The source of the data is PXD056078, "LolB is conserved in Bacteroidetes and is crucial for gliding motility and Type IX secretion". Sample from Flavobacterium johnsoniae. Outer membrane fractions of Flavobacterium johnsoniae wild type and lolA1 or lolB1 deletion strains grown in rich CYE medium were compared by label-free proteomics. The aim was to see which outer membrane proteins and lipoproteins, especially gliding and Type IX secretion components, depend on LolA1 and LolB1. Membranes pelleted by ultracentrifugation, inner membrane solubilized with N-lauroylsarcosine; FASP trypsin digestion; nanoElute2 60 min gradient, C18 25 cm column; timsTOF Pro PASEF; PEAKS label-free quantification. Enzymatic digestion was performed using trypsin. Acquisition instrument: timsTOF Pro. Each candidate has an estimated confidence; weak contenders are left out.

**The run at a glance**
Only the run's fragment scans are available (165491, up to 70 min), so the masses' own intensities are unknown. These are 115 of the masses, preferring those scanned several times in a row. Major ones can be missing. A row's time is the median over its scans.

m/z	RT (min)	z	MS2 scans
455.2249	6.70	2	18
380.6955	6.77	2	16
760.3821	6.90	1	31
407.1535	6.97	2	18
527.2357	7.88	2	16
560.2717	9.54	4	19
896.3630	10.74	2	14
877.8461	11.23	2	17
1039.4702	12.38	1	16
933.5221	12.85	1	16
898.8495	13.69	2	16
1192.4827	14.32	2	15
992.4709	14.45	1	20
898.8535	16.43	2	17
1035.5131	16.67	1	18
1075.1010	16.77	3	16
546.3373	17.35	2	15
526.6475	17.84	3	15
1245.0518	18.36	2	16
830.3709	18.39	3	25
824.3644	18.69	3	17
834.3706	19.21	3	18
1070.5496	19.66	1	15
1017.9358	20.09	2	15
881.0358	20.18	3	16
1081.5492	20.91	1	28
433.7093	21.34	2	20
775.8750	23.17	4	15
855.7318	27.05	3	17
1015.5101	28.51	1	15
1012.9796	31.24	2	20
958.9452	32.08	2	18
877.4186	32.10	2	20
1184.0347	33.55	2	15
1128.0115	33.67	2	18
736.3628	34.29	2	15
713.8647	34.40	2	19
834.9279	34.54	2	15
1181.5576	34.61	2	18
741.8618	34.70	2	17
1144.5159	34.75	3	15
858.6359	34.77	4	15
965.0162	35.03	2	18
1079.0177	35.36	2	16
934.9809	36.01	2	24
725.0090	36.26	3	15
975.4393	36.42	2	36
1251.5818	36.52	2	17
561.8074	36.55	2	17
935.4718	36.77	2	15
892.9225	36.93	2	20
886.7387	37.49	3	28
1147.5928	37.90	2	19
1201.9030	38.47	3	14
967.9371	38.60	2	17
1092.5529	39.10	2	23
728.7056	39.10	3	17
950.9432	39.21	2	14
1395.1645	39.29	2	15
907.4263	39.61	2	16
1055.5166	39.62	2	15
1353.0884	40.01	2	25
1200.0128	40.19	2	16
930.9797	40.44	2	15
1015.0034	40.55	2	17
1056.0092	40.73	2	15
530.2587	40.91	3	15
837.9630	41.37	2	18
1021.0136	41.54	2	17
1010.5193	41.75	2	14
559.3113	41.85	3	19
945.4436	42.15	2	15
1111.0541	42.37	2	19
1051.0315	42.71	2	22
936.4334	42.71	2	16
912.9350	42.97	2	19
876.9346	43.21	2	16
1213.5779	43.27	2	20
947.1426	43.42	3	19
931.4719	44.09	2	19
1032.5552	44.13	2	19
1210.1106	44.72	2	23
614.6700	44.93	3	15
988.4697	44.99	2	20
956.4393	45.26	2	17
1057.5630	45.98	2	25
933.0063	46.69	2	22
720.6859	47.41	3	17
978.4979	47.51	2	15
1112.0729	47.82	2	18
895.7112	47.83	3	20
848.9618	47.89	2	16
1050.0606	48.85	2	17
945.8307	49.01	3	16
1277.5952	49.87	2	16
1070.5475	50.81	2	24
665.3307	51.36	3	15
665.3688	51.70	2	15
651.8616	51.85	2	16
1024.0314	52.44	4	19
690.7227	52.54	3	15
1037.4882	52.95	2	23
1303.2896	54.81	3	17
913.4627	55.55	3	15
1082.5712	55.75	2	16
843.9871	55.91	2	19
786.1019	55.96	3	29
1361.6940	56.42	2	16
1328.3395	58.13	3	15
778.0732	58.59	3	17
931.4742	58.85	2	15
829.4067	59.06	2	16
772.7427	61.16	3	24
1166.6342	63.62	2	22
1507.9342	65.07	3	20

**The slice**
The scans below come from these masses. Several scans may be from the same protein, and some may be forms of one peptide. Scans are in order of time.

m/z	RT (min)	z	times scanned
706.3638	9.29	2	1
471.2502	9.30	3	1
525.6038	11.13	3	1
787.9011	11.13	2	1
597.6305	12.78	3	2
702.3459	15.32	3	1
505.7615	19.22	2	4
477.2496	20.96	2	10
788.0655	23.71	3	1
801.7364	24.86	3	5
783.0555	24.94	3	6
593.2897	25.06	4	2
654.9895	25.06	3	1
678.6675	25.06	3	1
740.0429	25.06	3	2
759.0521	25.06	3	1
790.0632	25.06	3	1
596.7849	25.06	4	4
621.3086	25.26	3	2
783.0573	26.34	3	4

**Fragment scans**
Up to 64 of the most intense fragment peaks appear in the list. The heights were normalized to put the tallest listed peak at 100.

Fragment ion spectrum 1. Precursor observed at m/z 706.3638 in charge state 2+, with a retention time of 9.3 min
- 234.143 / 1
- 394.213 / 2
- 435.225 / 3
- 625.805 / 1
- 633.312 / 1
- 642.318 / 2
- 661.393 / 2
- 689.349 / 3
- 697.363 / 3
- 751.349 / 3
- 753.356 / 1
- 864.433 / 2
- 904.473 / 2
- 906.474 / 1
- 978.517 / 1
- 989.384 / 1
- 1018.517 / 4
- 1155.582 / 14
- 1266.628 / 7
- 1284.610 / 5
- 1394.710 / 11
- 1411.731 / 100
Labelled peaks: precursor at 1411.731, y10 at 1155.582, y11-NH3 at 1266.628, y9 at 1018.517, y4 at 435.225, b6 at 751.349, precursor-H2O++ at 697.363, y6 at 661.393, b7 at 864.433, y11++ at 642.318, y8 at 904.473, b3 at 394.213, b11++ at 633.312, y2 at 234.143
Peptide matches:
- KQHNQDLINSSK (confidence 0.99)
From: Chemotaxis protein MotB (SAMN05444388_11065, A0A1M5SNU0)

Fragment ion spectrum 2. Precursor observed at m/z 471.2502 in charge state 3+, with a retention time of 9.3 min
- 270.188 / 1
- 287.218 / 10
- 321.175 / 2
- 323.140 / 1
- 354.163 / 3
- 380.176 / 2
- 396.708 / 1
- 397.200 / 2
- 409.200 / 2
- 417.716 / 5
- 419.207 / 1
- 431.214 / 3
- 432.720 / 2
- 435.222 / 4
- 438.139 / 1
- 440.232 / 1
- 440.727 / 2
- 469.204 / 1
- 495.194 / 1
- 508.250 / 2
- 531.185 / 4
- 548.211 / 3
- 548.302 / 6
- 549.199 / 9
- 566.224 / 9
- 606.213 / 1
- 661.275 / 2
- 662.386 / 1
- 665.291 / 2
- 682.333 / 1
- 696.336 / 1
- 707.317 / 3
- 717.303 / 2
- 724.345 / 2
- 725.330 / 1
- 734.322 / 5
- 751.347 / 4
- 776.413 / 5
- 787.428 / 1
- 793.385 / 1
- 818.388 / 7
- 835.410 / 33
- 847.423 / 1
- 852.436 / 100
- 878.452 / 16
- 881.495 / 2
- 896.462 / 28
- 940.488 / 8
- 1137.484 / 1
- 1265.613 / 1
Labelled peaks: y5 at 548.302, b6-NH3 at 734.322, y7 at 776.413, b6 at 751.347, y4 at 435.222, b7++ at 432.720, y3 at 321.175, b11 at 1265.613
Peptide matches:
- KQHNQDLINSSK (confidence 0.90)
From: Chemotaxis protein MotB (SAMN05444388_11065, A0A1M5SNU0)

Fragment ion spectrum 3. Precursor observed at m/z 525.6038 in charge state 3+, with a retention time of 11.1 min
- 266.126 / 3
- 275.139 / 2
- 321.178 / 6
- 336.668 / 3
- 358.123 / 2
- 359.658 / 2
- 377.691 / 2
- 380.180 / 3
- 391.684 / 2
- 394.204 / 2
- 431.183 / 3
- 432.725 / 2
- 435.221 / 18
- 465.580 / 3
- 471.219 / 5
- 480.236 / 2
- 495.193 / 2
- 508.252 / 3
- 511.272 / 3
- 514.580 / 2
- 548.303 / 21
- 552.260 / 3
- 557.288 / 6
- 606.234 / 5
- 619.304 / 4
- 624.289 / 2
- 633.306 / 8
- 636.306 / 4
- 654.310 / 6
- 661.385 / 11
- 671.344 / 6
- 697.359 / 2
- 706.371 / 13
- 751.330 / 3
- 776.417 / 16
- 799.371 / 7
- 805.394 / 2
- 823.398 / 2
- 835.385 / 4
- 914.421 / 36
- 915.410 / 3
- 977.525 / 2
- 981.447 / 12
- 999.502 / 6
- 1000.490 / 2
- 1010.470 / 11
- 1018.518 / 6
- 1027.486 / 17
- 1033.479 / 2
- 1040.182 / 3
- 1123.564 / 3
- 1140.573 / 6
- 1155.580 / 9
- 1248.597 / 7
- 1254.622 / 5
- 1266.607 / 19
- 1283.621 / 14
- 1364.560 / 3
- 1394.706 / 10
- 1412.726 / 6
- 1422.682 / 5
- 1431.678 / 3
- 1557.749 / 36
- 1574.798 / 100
Against scan 2, the neutral mass is about 163.06 Da heavier. Recurring here: that scan's y3, y4, y5 and y7. Moved by the same mass: that scan's b6 to 914.421 (b7 here).
Labelled peaks: precursor at 1574.798, b7 at 914.421, y5 at 548.303, y11-NH3 at 1266.607, y4 at 435.221, b8 at 1027.486, y7 at 776.417, y11 at 1283.621, y12++ at 706.371, y6 at 661.385, b8-NH3 at 1010.470, y12-NH3 at 1394.706, y10 at 1155.580, y11-H2O++ at 633.306, b6 at 799.371, b4 at 557.288, y3 at 321.178, b9 at 1140.573, a8 at 999.502, b11++ at 671.344, b5-NH3 at 654.310, y9 at 1018.518, b10 at 1254.622, int(NQDL) at 471.219, b10-NH3++ at 619.304, b9-NH3 at 1123.564, int(QH) at 266.126, int(HNQD) at 495.193, b2-NH3 at 275.139, b6-NH3++ at 391.684, y12-H2O++ at 697.359, y9-H2O at 1000.490
Peptide matches:
- YKQHNQDLINSSK (confidence 0.99)
From: Chemotaxis protein MotB (SAMN05444388_11065, A0A1M5SNU0)

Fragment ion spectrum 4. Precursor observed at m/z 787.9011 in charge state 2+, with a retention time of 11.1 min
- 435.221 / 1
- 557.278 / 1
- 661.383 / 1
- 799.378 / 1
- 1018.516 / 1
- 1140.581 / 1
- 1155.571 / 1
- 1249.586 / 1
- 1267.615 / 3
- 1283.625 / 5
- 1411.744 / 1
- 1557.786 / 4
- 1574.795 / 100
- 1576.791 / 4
The same neutral mass as scan 3, in a different charge state and at about the same time. The peaks in common include scan 3's b4, b6, b9, y4, y6, y9, y10 and y11.
Labelled peaks: precursor at 1574.795, y11 at 1283.625, y4 at 435.221, b9 at 1140.581, y12 at 1411.744, y6 at 661.383, b4 at 557.278, b6 at 799.378, y10 at 1155.571, y9 at 1018.516
Peptide matches:
- YKQHNQDLINSSK (confidence 0.90)
From: Chemotaxis protein MotB (SAMN05444388_11065, A0A1M5SNU0)

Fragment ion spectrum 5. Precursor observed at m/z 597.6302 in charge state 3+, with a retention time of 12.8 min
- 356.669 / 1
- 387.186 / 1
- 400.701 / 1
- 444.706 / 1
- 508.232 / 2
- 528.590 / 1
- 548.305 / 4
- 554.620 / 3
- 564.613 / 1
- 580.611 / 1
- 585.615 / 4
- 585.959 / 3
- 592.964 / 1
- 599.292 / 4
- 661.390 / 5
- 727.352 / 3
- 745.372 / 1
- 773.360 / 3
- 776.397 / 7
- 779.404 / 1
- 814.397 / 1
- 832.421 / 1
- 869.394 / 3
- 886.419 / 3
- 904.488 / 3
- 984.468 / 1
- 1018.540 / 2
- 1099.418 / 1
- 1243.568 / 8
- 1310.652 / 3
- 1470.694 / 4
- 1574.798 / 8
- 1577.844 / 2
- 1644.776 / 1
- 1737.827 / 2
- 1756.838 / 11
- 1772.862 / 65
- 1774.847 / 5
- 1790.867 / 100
Compared with scan 3, this peptide measures about 216.08 Da heavier. The peaks in common include that scan's y5 and y6. Moved by the same mass: scan 3's b4 to 773.360 (b6 here), b8 to 1243.568 (b10 here), b10 to 1470.694 (b12 here).
Labelled peaks: precursor at 1790.867, y13 at 1574.798, b10 at 1243.568, y6 at 661.390, y5 at 548.305, b12 at 1470.694, b12-NH3++ at 727.352, b7-H2O at 869.394, b6 at 773.360, y8 at 904.488, b4 at 508.232, b6++ at 387.186, b14 at 1644.776
Peptide matches:
- ESYKQHNQDLINSSK (confidence 0.99)
From: Chemotaxis protein MotB (SAMN05444388_11065, A0A1M5SNU0)

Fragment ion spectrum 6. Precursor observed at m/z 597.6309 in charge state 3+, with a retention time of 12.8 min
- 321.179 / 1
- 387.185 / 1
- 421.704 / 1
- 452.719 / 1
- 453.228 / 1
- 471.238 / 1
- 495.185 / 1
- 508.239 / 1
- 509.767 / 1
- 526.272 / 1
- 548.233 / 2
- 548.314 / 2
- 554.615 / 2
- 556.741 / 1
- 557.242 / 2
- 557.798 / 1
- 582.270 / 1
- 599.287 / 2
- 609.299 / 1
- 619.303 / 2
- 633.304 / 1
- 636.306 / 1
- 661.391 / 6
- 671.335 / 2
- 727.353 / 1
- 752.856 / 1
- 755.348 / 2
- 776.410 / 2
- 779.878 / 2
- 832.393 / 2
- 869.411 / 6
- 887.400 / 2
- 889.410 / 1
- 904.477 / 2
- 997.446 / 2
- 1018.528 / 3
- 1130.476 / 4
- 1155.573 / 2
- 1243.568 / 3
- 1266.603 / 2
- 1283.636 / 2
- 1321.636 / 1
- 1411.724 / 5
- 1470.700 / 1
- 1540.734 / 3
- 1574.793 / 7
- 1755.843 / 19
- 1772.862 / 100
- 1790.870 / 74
Same precursor as scan 5 and at about the same time. The peaks in common include that scan's b4, b6++, b10, b12, y5, y6, y8 and y13.
Labelled peaks: precursor at 1790.870, y13 at 1574.793, y6 at 661.391, y12 at 1411.724, b9 at 1130.476, b10 at 1243.568, y9 at 1018.528, y10 at 1155.573, y14+++ at 554.615, b9-NH3++ at 557.242, y11-NH3 at 1266.603, y8 at 904.477, b8-H2O at 997.446, y11 at 1283.636, y5 at 548.314, b6-H2O at 755.348, b7 at 887.400, y7 at 776.410, b4 at 508.239, b12-NH3++ at 727.353, b9-H2O++ at 556.741, b6++ at 387.185, b12 at 1470.700, y3 at 321.179, y11-H2O++ at 633.304, b5 at 636.306, y9++ at 509.767
Peptide matches:
- ESYKQHNQDLINSSK (confidence 0.99)
From: Chemotaxis protein MotB (SAMN05444388_11065, A0A1M5SNU0)

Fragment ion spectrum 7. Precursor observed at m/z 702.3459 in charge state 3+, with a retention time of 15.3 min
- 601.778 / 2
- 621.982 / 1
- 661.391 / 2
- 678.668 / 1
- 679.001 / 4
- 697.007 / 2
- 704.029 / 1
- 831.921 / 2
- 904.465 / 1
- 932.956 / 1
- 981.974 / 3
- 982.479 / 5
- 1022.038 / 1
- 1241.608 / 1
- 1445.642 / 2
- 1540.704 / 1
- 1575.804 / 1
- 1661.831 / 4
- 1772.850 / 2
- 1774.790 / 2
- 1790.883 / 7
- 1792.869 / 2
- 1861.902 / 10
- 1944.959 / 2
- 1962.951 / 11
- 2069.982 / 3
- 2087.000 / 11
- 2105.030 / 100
Labelled peaks: precursor at 2105.030, y17 at 1962.951, y16 at 1861.902, y15 at 1790.883, y17++ 13C at 982.479, y14 at 1661.831, y17++ at 981.974, y17-H2O at 1944.959, y15-H2O at 1772.850, y6 at 661.391, y18+++ at 678.668, y8 at 904.465, b14-NH3 at 1540.704
Peptide matches:
- AATAESYKQHNQDLINSSK (confidence 0.90)
From: Chemotaxis protein MotB (SAMN05444388_11065, A0A1M5SNU0)

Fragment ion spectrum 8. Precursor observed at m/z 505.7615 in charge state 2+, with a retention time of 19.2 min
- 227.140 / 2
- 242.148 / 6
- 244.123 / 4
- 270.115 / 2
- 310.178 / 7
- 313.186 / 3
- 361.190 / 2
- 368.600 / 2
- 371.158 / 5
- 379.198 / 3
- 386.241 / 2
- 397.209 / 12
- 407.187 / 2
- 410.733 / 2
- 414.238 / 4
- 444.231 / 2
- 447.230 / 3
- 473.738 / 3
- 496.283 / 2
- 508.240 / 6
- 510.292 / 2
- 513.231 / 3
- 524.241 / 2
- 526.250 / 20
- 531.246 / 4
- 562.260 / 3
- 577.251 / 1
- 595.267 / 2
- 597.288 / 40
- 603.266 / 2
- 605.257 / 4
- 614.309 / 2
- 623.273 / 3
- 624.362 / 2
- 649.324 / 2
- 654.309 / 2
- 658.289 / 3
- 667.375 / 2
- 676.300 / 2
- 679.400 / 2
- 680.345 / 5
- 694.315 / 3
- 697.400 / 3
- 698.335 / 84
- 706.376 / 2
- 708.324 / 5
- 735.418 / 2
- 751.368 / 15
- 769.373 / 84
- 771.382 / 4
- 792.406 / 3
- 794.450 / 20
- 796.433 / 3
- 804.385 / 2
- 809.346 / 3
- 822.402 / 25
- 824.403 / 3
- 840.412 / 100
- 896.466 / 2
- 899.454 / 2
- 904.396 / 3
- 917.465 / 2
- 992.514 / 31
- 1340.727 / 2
Labelled peaks: y8 at 840.412, y6 at 698.335, y7 at 769.373, y5 at 597.288, y8-H2O at 822.402, y4 at 526.250, y7-H2O at 751.368, y3 at 397.209, y2 at 310.178, b3 at 242.148, y4-H2O at 508.240, b5 at 414.238, b4 at 313.186, y3-H2O at 379.198, a5 at 386.241, b7 at 614.309
Peptide matches:
- GLAATAESYK (confidence 0.99)
From: Chemotaxis protein MotB (SAMN05444388_11065, A0A1M5SNU0)

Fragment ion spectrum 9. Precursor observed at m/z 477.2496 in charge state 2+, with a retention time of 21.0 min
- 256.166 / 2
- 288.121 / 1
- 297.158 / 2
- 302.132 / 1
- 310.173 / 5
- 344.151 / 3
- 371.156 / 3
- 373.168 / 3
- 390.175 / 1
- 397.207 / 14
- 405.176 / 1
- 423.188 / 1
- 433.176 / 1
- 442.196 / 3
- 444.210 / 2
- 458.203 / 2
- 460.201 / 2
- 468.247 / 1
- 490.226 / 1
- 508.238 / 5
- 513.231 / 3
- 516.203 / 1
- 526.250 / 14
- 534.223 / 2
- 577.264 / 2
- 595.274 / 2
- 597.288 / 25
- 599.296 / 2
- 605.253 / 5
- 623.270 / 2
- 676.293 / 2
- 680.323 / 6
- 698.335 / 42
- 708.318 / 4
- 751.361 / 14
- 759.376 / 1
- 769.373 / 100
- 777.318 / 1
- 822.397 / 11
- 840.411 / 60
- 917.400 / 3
Against scan 8, the neutral mass is about 57.02 Da lighter. The peaks in common include that scan's y2, y3, y4, y5, y6, y7 and y8. Shifted by that mass: that scan's b4 to 256.166 (b3 here).
Labelled peaks: y7 at 769.373, y8 at 840.411, y6 at 698.335, y5 at 597.288, y4 at 526.250, y7-H2O at 751.361, y3 at 397.207, y8-H2O at 822.397, y6-H2O at 680.323, y2 at 310.173, y4-H2O at 508.238, b3 at 256.166, int(AES) at 288.121, precursor-H2O++ at 468.247, int(TAE) at 302.132
Peptide matches:
- LAATAESYK (confidence 0.99)
From: Chemotaxis protein MotB (SAMN05444388_11065, A0A1M5SNU0)

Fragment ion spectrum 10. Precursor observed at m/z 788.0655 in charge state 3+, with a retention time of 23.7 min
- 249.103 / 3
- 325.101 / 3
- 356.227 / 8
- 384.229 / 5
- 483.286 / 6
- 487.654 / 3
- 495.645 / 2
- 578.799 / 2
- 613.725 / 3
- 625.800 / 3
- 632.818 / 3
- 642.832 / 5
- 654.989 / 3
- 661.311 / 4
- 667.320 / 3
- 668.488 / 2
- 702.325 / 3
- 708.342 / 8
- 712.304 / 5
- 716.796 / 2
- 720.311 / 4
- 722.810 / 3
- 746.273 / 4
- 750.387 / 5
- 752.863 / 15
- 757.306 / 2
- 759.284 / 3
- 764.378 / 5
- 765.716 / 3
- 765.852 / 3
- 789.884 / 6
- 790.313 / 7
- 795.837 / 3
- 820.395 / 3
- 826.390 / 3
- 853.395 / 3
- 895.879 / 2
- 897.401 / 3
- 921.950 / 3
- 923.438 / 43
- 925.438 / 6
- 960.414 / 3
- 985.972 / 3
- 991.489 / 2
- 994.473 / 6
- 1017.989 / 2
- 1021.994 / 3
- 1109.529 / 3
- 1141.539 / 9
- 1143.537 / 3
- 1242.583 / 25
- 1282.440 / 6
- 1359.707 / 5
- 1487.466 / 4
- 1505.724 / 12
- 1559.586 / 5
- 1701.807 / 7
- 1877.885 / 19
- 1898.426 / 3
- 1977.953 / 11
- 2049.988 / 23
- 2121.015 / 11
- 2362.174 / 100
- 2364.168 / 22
Labelled peaks: nothing assigned
Peptide matches: no confident match

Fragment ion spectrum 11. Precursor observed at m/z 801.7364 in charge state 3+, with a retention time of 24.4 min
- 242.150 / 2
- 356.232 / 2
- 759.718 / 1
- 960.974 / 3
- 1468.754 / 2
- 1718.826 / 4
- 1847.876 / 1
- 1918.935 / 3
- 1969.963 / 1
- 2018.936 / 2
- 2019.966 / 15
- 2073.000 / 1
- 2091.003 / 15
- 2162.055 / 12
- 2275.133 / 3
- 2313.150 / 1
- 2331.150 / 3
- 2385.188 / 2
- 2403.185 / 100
Labelled peaks: precursor at 2403.185, y18 at 2091.003, y17 at 2019.966, y19 at 2162.055, y14 at 1718.826, y16 at 1918.935, y20 at 2275.133, b3 at 242.150, y12 at 1468.754, y15 at 1847.876, y18-H2O at 2073.000
Peptide matches:
- AGLAATAESYK(cam)QHNQDLINSSK (confidence 0.15)
- AGLAATAESYKQH(cam)NQDLINSSK (confidence 0.15)
- another sequence or form (confidence 0.70)
Positional isomers that this scan does not fully resolve.
From: Chemotaxis protein MotB (SAMN05444388_11065, A0A1M5SNU0), if the peptide is right

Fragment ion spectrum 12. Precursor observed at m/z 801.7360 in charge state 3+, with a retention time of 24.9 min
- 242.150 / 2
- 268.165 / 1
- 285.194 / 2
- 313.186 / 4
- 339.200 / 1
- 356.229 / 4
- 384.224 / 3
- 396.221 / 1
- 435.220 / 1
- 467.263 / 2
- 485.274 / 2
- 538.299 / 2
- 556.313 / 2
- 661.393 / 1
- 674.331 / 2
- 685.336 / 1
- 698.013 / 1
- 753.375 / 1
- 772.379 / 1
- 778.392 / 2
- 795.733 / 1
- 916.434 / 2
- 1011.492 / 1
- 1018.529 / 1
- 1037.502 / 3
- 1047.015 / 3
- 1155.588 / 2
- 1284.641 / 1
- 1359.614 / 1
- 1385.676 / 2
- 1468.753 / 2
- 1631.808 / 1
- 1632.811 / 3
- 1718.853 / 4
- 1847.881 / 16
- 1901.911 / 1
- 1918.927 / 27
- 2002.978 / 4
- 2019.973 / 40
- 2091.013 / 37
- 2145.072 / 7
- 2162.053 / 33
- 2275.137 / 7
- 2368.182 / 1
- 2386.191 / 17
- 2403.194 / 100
Relative to scan 6, this peptide measures about 612.32 Da heavier. The peaks in common include scan 6's y6, y9 and y10.
Labelled peaks: precursor at 2403.194, y17 at 2019.973, y18 at 2091.013, y19 at 2162.053, y16 at 1918.927, y15 at 1847.881, y20 at 2275.137, y14 at 1718.853, a5 at 356.229, b4 at 313.186, y17-NH3 at 2002.978, b5 at 384.224, y18-NH3++ at 1037.502, b13 at 1385.676, b6-H2O at 467.263, y12 at 1468.753, y10 at 1155.588, b6 at 485.274, b7-H2O at 538.299, b3 at 242.150, a4 at 285.194, b7 at 556.313, y9 at 1018.529, y16-NH3 at 1901.911, y13 at 1631.808, y6 at 661.393, y4 at 435.220, precursor-H2O+++ at 795.733, b9 at 772.379
Peptide matches:
- AGLAATAESYK(cam)QHNQDLINSSK (confidence 0.65)
- AGLAATAESYKQH(cam)NQDLINSSK (confidence 0.05)
- another sequence or form (confidence 0.30)
Positional isomers that this scan does not fully resolve.
From: Chemotaxis protein MotB (SAMN05444388_11065, A0A1M5SNU0), if the peptide is right

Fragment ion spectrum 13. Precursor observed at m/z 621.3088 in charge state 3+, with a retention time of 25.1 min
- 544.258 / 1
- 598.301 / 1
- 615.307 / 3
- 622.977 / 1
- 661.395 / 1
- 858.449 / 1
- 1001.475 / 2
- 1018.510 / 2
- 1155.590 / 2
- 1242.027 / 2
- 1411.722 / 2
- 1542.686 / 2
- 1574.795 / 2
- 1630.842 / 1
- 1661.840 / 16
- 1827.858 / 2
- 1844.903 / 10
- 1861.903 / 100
Relative to scan 6, this peptide measures about 71.03 Da heavier. Recurring here: that scan's y6, y9, y10, y12 and y13.
Labelled peaks: precursor at 1861.903, y14 at 1661.840, precursor-H2O+++ at 615.307, y10 at 1155.590, y9 at 1018.510, y12 at 1411.722, y9-NH3 at 1001.475, y13 at 1574.795, y6 at 661.395
Peptide matches:
- AESYKQHNQDLINSSK (confidence 0.90)
From: Chemotaxis protein MotB (SAMN05444388_11065, A0A1M5SNU0)

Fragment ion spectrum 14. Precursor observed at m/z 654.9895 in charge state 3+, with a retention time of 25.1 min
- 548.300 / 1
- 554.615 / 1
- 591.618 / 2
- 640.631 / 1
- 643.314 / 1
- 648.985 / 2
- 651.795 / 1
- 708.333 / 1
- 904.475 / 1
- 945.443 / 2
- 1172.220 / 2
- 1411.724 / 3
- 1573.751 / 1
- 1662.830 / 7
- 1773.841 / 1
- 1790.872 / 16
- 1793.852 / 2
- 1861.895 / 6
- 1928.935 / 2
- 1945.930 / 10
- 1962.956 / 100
Relative to scan 7, this peptide measures about 142.07 Da lighter. Recurring here: scan 7's y8, y15 and y16.
Labelled peaks: precursor at 1962.956, y15 at 1790.872, y16 at 1861.895, y12 at 1411.724, precursor-H2O+++ at 648.985, b8 at 945.443, b11++ at 651.795, y5 at 548.300, b12++ at 708.333, y15-NH3 at 1773.841, y8 at 904.475, y14+++ at 554.615
Peptide matches:
- TAESYKQHNQDLINSSK (confidence 0.90)
From: Chemotaxis protein MotB (SAMN05444388_11065, A0A1M5SNU0)

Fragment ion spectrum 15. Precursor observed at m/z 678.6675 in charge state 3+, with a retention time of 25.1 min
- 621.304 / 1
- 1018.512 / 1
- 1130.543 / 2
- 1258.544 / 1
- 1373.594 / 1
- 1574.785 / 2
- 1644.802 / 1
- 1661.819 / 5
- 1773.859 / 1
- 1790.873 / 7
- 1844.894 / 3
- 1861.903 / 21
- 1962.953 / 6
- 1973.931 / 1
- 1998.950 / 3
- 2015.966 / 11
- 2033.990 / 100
Relative to scan 7, the neutral mass is about 71.04 Da lighter. Recurring here: that scan's y14, y15, y16 and y17.
Labelled peaks: precursor at 2033.990, y16 at 1861.903, y15 at 1790.873, y17 at 1962.953, y14 at 1661.819, y16-NH3 at 1844.894, y13 at 1574.785, y15-NH3 at 1773.859, y9 at 1018.512, y14-NH3 at 1644.802, b12 at 1373.594, y16+++ at 621.304
Peptide matches:
- ATAESYKQHNQDLINSSK (confidence 0.90)
From: Chemotaxis protein MotB (SAMN05444388_11065, A0A1M5SNU0)

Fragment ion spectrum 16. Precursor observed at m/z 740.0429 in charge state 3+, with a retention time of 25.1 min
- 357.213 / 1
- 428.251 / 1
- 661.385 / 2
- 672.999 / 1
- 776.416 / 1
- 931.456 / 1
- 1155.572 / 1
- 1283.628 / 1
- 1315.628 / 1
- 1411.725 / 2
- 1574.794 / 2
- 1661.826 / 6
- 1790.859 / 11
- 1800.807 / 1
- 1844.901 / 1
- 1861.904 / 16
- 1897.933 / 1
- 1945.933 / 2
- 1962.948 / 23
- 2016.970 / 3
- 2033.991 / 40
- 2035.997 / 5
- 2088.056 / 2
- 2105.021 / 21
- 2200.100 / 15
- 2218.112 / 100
Compared with scan 7, the neutral mass is about 113.09 Da heavier. Recurring here: that scan's y6, y14, y15, y16 and y17.
Labelled peaks: precursor at 2218.112, y18 at 2033.991, y17 at 1962.948, y19 at 2105.021, y16 at 1861.904, y15 at 1790.859, y14 at 1661.826, y18-NH3 at 2016.970, y13 at 1574.794, y6 at 661.385, y12 at 1411.725, y17-NH3 at 1945.933, y10 at 1155.572, y16-NH3 at 1844.901, b5 at 428.251, y7 at 776.416, y11 at 1283.628, b4 at 357.213, b17 at 1897.933, y16++ at 931.456
Peptide matches:
- LAATAESYKQHNQDLINSSK (confidence 0.99)
From: Chemotaxis protein MotB (SAMN05444388_11065, A0A1M5SNU0)

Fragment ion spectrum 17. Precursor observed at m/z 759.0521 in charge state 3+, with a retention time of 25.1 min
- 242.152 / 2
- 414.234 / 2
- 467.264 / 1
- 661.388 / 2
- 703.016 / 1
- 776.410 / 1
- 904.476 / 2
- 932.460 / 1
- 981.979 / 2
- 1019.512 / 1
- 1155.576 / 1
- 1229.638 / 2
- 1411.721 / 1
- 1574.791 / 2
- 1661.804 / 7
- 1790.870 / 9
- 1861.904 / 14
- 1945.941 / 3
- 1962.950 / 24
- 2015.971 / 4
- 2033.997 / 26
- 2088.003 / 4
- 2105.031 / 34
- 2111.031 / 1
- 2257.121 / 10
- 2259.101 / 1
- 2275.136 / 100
Compared with scan 16, the neutral mass is about 57.03 Da heavier. The peaks in common include that scan's y10, y12, y13, y15, y16, y17, y18 and y19. Shifted by that mass: that scan's b4 to 414.234 (b5 here).
Labelled peaks: precursor at 2275.136, y19 at 2105.031, y18 at 2033.997, y17 at 1962.950, y16 at 1861.904, y15 at 1790.870, y18-H2O at 2015.971, y19-NH3 at 2088.003, y17-NH3 at 1945.941, b5 at 414.234, y6 at 661.388, b3 at 242.152, y17++ at 981.979, y13 at 1574.791, y8 at 904.476, b6-H2O at 467.264, y12 at 1411.721, y10 at 1155.576, b20-H2O at 2111.031, y7 at 776.410
Peptide matches:
- GLAATAESYKQHNQDLINSSK (confidence 0.99)
From: Chemotaxis protein MotB (SAMN05444388_11065, A0A1M5SNU0)

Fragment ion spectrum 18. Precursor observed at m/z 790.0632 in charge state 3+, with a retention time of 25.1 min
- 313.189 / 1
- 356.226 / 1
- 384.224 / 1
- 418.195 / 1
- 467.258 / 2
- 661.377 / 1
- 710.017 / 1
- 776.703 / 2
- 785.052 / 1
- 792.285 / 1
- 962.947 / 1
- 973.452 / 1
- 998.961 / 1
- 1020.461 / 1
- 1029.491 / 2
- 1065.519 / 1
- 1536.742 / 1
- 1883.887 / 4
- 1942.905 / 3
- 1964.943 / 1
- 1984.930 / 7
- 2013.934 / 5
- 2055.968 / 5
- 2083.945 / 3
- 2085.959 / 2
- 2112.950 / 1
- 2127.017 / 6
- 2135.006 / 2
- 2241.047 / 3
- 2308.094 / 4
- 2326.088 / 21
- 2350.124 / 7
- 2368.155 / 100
Labelled peaks: precursor at 2368.155, y17 at 1984.930, y19 at 2127.017, y18 at 2055.968, y16 at 1883.887, b20 at 2135.006, b6-H2O at 467.258, y4-NH3 at 418.195, b4 at 313.189, a5 at 356.226, b5 at 384.224
Peptide matches:
- AGLAATAESYKQHNQDLINSSK and a sodium ion in place of a proton (+21.982 Da), position not fixed by the fragments (confidence 0.40)
- another sequence or form (confidence 0.60)
From: Chemotaxis protein MotB (SAMN05444388_11065, A0A1M5SNU0), if the peptide is right

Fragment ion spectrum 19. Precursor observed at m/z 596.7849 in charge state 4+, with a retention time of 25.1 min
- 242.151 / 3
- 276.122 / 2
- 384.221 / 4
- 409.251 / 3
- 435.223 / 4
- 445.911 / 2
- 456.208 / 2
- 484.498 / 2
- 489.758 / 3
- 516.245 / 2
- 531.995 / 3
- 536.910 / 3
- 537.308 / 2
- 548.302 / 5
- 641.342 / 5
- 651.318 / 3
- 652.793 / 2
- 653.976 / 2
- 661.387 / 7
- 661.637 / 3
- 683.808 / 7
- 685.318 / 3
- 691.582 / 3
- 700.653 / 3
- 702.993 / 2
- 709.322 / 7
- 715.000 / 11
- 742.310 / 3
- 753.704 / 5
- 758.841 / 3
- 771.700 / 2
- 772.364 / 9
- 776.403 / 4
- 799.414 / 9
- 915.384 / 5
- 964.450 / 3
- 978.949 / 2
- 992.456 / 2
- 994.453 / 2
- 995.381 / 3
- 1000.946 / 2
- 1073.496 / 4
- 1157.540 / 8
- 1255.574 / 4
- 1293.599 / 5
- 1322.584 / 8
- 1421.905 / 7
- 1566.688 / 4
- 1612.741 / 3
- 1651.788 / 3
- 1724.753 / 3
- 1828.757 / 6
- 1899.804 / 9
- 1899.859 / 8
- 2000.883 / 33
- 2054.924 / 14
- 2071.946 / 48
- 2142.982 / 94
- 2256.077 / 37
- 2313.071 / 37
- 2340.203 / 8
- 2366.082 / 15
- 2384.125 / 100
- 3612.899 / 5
Relative to scan 17, this peptide measures about 108.98 Da heavier. Recurring here: that scan's y6 and y7. Shifted by that mass: scan 17's y15 to 1899.859 (y16 here), y17 to 2071.946 (y18 here), y18 to 2142.982 (y19 here).
Labelled peaks: precursor at 2384.125, y19 at 2142.982, y18 at 2071.946, y21 at 2313.071, y20 at 2256.077, y17 at 2000.883, y18-NH3 at 2054.924, y19+++ at 715.000, y16 at 1899.859, b13++ at 683.808, y6 at 661.387, y5 at 548.302, y7 at 776.403, y4 at 435.223, b5 at 384.221, b15+++ at 536.910, b3 at 242.151, y17++ at 1000.946, y21+++ at 771.700, y17-NH3++ at 992.456, b13+++ at 456.208
Peptide matches:
- AGLAATAESYKQHNQDLINSSK with a calcium ion in place of two protons (+37.947 Da) (unlocalised) (confidence 0.90)
From: Chemotaxis protein MotB (SAMN05444388_11065, A0A1M5SNU0)

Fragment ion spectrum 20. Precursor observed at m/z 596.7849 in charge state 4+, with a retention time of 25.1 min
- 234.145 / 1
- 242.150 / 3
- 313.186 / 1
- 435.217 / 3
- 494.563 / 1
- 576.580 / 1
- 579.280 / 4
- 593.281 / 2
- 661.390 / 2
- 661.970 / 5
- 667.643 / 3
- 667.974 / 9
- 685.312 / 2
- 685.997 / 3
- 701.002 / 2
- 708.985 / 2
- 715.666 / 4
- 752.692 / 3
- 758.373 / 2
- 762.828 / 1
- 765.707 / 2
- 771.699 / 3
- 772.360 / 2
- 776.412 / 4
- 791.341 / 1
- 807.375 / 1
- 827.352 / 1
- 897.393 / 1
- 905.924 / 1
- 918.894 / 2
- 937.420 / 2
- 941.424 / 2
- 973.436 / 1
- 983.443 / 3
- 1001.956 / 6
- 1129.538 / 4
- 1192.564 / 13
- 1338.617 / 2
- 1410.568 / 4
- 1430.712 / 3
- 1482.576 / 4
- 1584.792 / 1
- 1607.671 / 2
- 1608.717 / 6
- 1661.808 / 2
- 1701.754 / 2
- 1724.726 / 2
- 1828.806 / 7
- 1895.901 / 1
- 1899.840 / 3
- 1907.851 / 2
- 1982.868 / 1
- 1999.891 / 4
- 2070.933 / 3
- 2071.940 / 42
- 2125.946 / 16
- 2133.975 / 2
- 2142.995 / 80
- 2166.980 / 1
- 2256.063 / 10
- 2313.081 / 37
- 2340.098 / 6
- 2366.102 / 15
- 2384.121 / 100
Same precursor as scan 19 and at about the same time. The peaks in common include scan 19's y6, y7, y16, y18, y19, y20, y21 and y21+++.
Labelled peaks: precursor at 2384.121, y19 at 2142.995, y18 at 2071.940, y21 at 2313.081, y19-NH3 at 2125.946, precursor++ at 1192.564, y20 at 2256.063, y15 at 1828.806, b15 at 1608.717, y7 at 776.412, y17+++ at 667.643, y20+++ at 752.692, y16 at 1899.840, y4 at 435.217, y21+++ at 771.699, b3 at 242.150, y6 at 661.390, b20-NH3 at 2133.975, y16-H2O++ at 941.424, y14 at 1661.808, y17-H2O at 1982.868, b4 at 313.186, y2 at 234.145
Peptide matches:
- AGLAATAESYKQHNQDLINSSK with a calcium ion in place of two protons (+37.947 Da) (unlocalised) (confidence 0.90)
From: Chemotaxis protein MotB (SAMN05444388_11065, A0A1M5SNU0)

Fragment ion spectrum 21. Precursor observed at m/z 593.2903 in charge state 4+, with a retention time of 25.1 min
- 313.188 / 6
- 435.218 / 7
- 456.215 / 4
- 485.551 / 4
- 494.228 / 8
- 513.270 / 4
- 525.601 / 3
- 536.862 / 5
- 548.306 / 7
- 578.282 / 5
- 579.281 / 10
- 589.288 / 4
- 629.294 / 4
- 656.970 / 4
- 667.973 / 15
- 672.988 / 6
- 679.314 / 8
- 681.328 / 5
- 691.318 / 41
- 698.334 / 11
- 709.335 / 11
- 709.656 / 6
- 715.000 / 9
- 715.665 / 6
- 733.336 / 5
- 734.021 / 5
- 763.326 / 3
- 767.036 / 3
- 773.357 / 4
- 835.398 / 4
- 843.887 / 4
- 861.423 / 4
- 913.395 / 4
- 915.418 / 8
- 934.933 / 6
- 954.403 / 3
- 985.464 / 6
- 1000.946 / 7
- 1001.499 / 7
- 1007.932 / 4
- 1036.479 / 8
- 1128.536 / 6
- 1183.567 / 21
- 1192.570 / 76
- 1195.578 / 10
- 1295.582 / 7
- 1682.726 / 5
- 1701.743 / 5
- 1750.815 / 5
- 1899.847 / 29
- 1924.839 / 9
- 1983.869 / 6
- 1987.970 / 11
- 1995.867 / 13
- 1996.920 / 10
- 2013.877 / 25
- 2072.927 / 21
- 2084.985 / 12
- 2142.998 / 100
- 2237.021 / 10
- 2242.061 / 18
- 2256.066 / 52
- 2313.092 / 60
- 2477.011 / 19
Labelled peaks: y20 at 2242.061, y4 at 435.218, y9-NH3 at 1001.499, y5 at 548.306, y17-NH3++ at 985.464, y16-NH3++ at 934.933, b4 at 313.188, y10++ at 578.282, y16+++ at 629.294, y13+++ at 525.601, y21+++ at 767.036
Peptide matches:
- AGLAATAESYKQHNQDLINSSK + an aluminium ion in place of three protons (+23.958 Da) (site open) (confidence 0.40)
- another sequence or form (confidence 0.60)
From: Chemotaxis protein MotB (SAMN05444388_11065, A0A1M5SNU0), if the peptide is right

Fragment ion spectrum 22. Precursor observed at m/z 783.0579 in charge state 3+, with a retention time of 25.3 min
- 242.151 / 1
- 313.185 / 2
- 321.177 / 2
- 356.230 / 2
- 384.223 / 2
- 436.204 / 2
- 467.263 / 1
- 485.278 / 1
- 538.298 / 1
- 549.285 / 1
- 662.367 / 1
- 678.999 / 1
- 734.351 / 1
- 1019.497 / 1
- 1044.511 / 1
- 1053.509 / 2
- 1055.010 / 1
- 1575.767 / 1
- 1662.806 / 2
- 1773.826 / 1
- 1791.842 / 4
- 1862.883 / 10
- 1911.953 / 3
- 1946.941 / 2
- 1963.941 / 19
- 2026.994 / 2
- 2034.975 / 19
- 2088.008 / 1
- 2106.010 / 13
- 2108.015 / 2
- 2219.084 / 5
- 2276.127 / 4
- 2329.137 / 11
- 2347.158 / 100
Relative to scan 19, this peptide measures about 36.96 Da lighter. Recurring here: scan 19's b3 and b5. Shifted by that mass: scan 19's y16 to 1862.883, y17 to 1963.941, y18 to 2034.975, y19 to 2106.010, y20 to 2219.084.
Labelled peaks: precursor at 2347.158, y18 at 2034.975, y17 at 1963.941, y19 at 2106.010, y16 at 1862.883, y20 at 2219.084, y15 at 1791.842, y21 at 2276.127, b18 at 1911.953, y19++ at 1053.509, b4 at 313.185, y14 at 1662.806, y4 at 436.204, b19 at 2026.994, a5 at 356.230, b5 at 384.223, y3 at 321.177, y17-NH3 at 1946.941, y5 at 549.285, y6 at 662.367, y9 at 1019.497, y19-H2O++ at 1044.511, b7-H2O at 538.298, y19-H2O at 2088.008, b6 at 485.278, y15-H2O at 1773.826, b6-H2O at 467.263, y13 at 1575.767, b3 at 242.151
Peptide matches:
- AGLAATAESYKQHNQDLIN(deam)SSK (confidence 0.99)
From: Chemotaxis protein MotB (SAMN05444388_11065, A0A1M5SNU0)

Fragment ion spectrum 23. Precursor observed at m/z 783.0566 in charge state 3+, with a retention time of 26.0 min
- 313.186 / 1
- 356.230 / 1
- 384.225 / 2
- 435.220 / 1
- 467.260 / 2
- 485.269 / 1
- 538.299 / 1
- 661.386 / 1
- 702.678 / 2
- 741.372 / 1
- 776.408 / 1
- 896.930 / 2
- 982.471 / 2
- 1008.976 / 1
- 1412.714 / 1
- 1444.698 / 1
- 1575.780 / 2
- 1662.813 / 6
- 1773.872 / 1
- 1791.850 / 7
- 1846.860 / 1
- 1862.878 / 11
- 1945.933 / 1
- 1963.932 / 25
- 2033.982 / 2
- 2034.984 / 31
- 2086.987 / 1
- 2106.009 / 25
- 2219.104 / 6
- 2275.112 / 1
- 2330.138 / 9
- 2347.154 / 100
Labelled peaks: precursor at 2347.154, y18 at 2034.984, y19 at 2106.009, y17 at 1963.932, y16 at 1862.878, y15 at 1791.850, y20 at 2219.104, y14 at 1662.813, y17++ at 982.471, b6-H2O at 467.260, b5 at 384.225, y13 at 1575.780, y19+++ at 702.678, y17-H2O at 1945.933, y18-H2O++ at 1008.976, b6 at 485.269, y6 at 661.386, a5 at 356.230, b4 at 313.186, y12 at 1412.714, y4 at 435.220, y7 at 776.408, b7-H2O at 538.299
Peptide matches:
- AGLAATAESYKQHN(deam)QDLINSSK (confidence 0.40)
- AGLAATAESYKQ(deam)HNQDLINSSK (confidence 0.30)
- AGLAATAESYKQHNQ(deam)DLINSSK (confidence 0.25)
Positional isomers that this scan does not fully resolve.
From: Chemotaxis protein MotB (SAMN05444388_11065, A0A1M5SNU0)

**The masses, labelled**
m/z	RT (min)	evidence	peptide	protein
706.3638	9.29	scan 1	KQHNQDLINSSK	Chemotaxis protein MotB (A0A1M5SNU0)
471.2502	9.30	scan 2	KQHNQDLINSSK	Chemotaxis protein MotB (A0A1M5SNU0)
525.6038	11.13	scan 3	YKQHNQDLINSSK	Chemotaxis protein MotB (A0A1M5SNU0)
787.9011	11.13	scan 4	YKQHNQDLINSSK	Chemotaxis protein MotB (A0A1M5SNU0)
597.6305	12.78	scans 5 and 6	ESYKQHNQDLINSSK	Chemotaxis protein MotB (A0A1M5SNU0)
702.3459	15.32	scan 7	AATAESYKQHNQDLINSSK	Chemotaxis protein MotB (A0A1M5SNU0)
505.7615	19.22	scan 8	GLAATAESYK	Chemotaxis protein MotB (A0A1M5SNU0)
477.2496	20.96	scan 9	LAATAESYK	Chemotaxis protein MotB (A0A1M5SNU0)
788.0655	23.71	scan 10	unassigned	-
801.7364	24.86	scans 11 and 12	AGLAATAESYK(cam)QHNQDLINSSK (uncertain)	Chemotaxis protein MotB (A0A1M5SNU0), if the peptide is right
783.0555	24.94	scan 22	AGLAATAESYKQHNQDLIN(deam)SSK	Chemotaxis protein MotB (A0A1M5SNU0)
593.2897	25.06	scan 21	AGLAATAESYKQHNQDLINSSK with an aluminium ion in place of three protons (+23.958 Da); the site is not settled (only a guess)	Chemotaxis protein MotB (A0A1M5SNU0), if the peptide is right
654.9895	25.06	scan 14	TAESYKQHNQDLINSSK	Chemotaxis protein MotB (A0A1M5SNU0)
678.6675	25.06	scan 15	ATAESYKQHNQDLINSSK	Chemotaxis protein MotB (A0A1M5SNU0)
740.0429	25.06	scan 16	LAATAESYKQHNQDLINSSK	Chemotaxis protein MotB (A0A1M5SNU0)
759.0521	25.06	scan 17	GLAATAESYKQHNQDLINSSK	Chemotaxis protein MotB (A0A1M5SNU0)
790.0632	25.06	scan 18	AGLAATAESYKQHNQDLINSSK with a sodium ion in place of a proton (+21.982 Da) (unlocalised) (only a guess)	Chemotaxis protein MotB (A0A1M5SNU0), if the peptide is right
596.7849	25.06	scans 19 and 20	AGLAATAESYKQHNQDLINSSK, carrying a calcium ion in place of two protons (+37.947 Da) at an undetermined site	Chemotaxis protein MotB (A0A1M5SNU0)
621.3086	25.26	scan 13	AESYKQHNQDLINSSK	Chemotaxis protein MotB (A0A1M5SNU0)
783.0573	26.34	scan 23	AGLAATAESYKQHN(deam)QDLINSSK (site uncertain)	Chemotaxis protein MotB (A0A1M5SNU0)

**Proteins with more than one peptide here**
- Scans 1, 2, 3, 4, 5, 6, 7, 8, 9, 13, 14, 15, 16, 17, 19, 20, 22 and 23: 12 peptides of Chemotaxis protein MotB (SAMN05444388_11065, A0A1M5SNU0). These scans cover residues 52-73 of its 277 residues. Scans 11, 12, 18 and 21 may belong here too.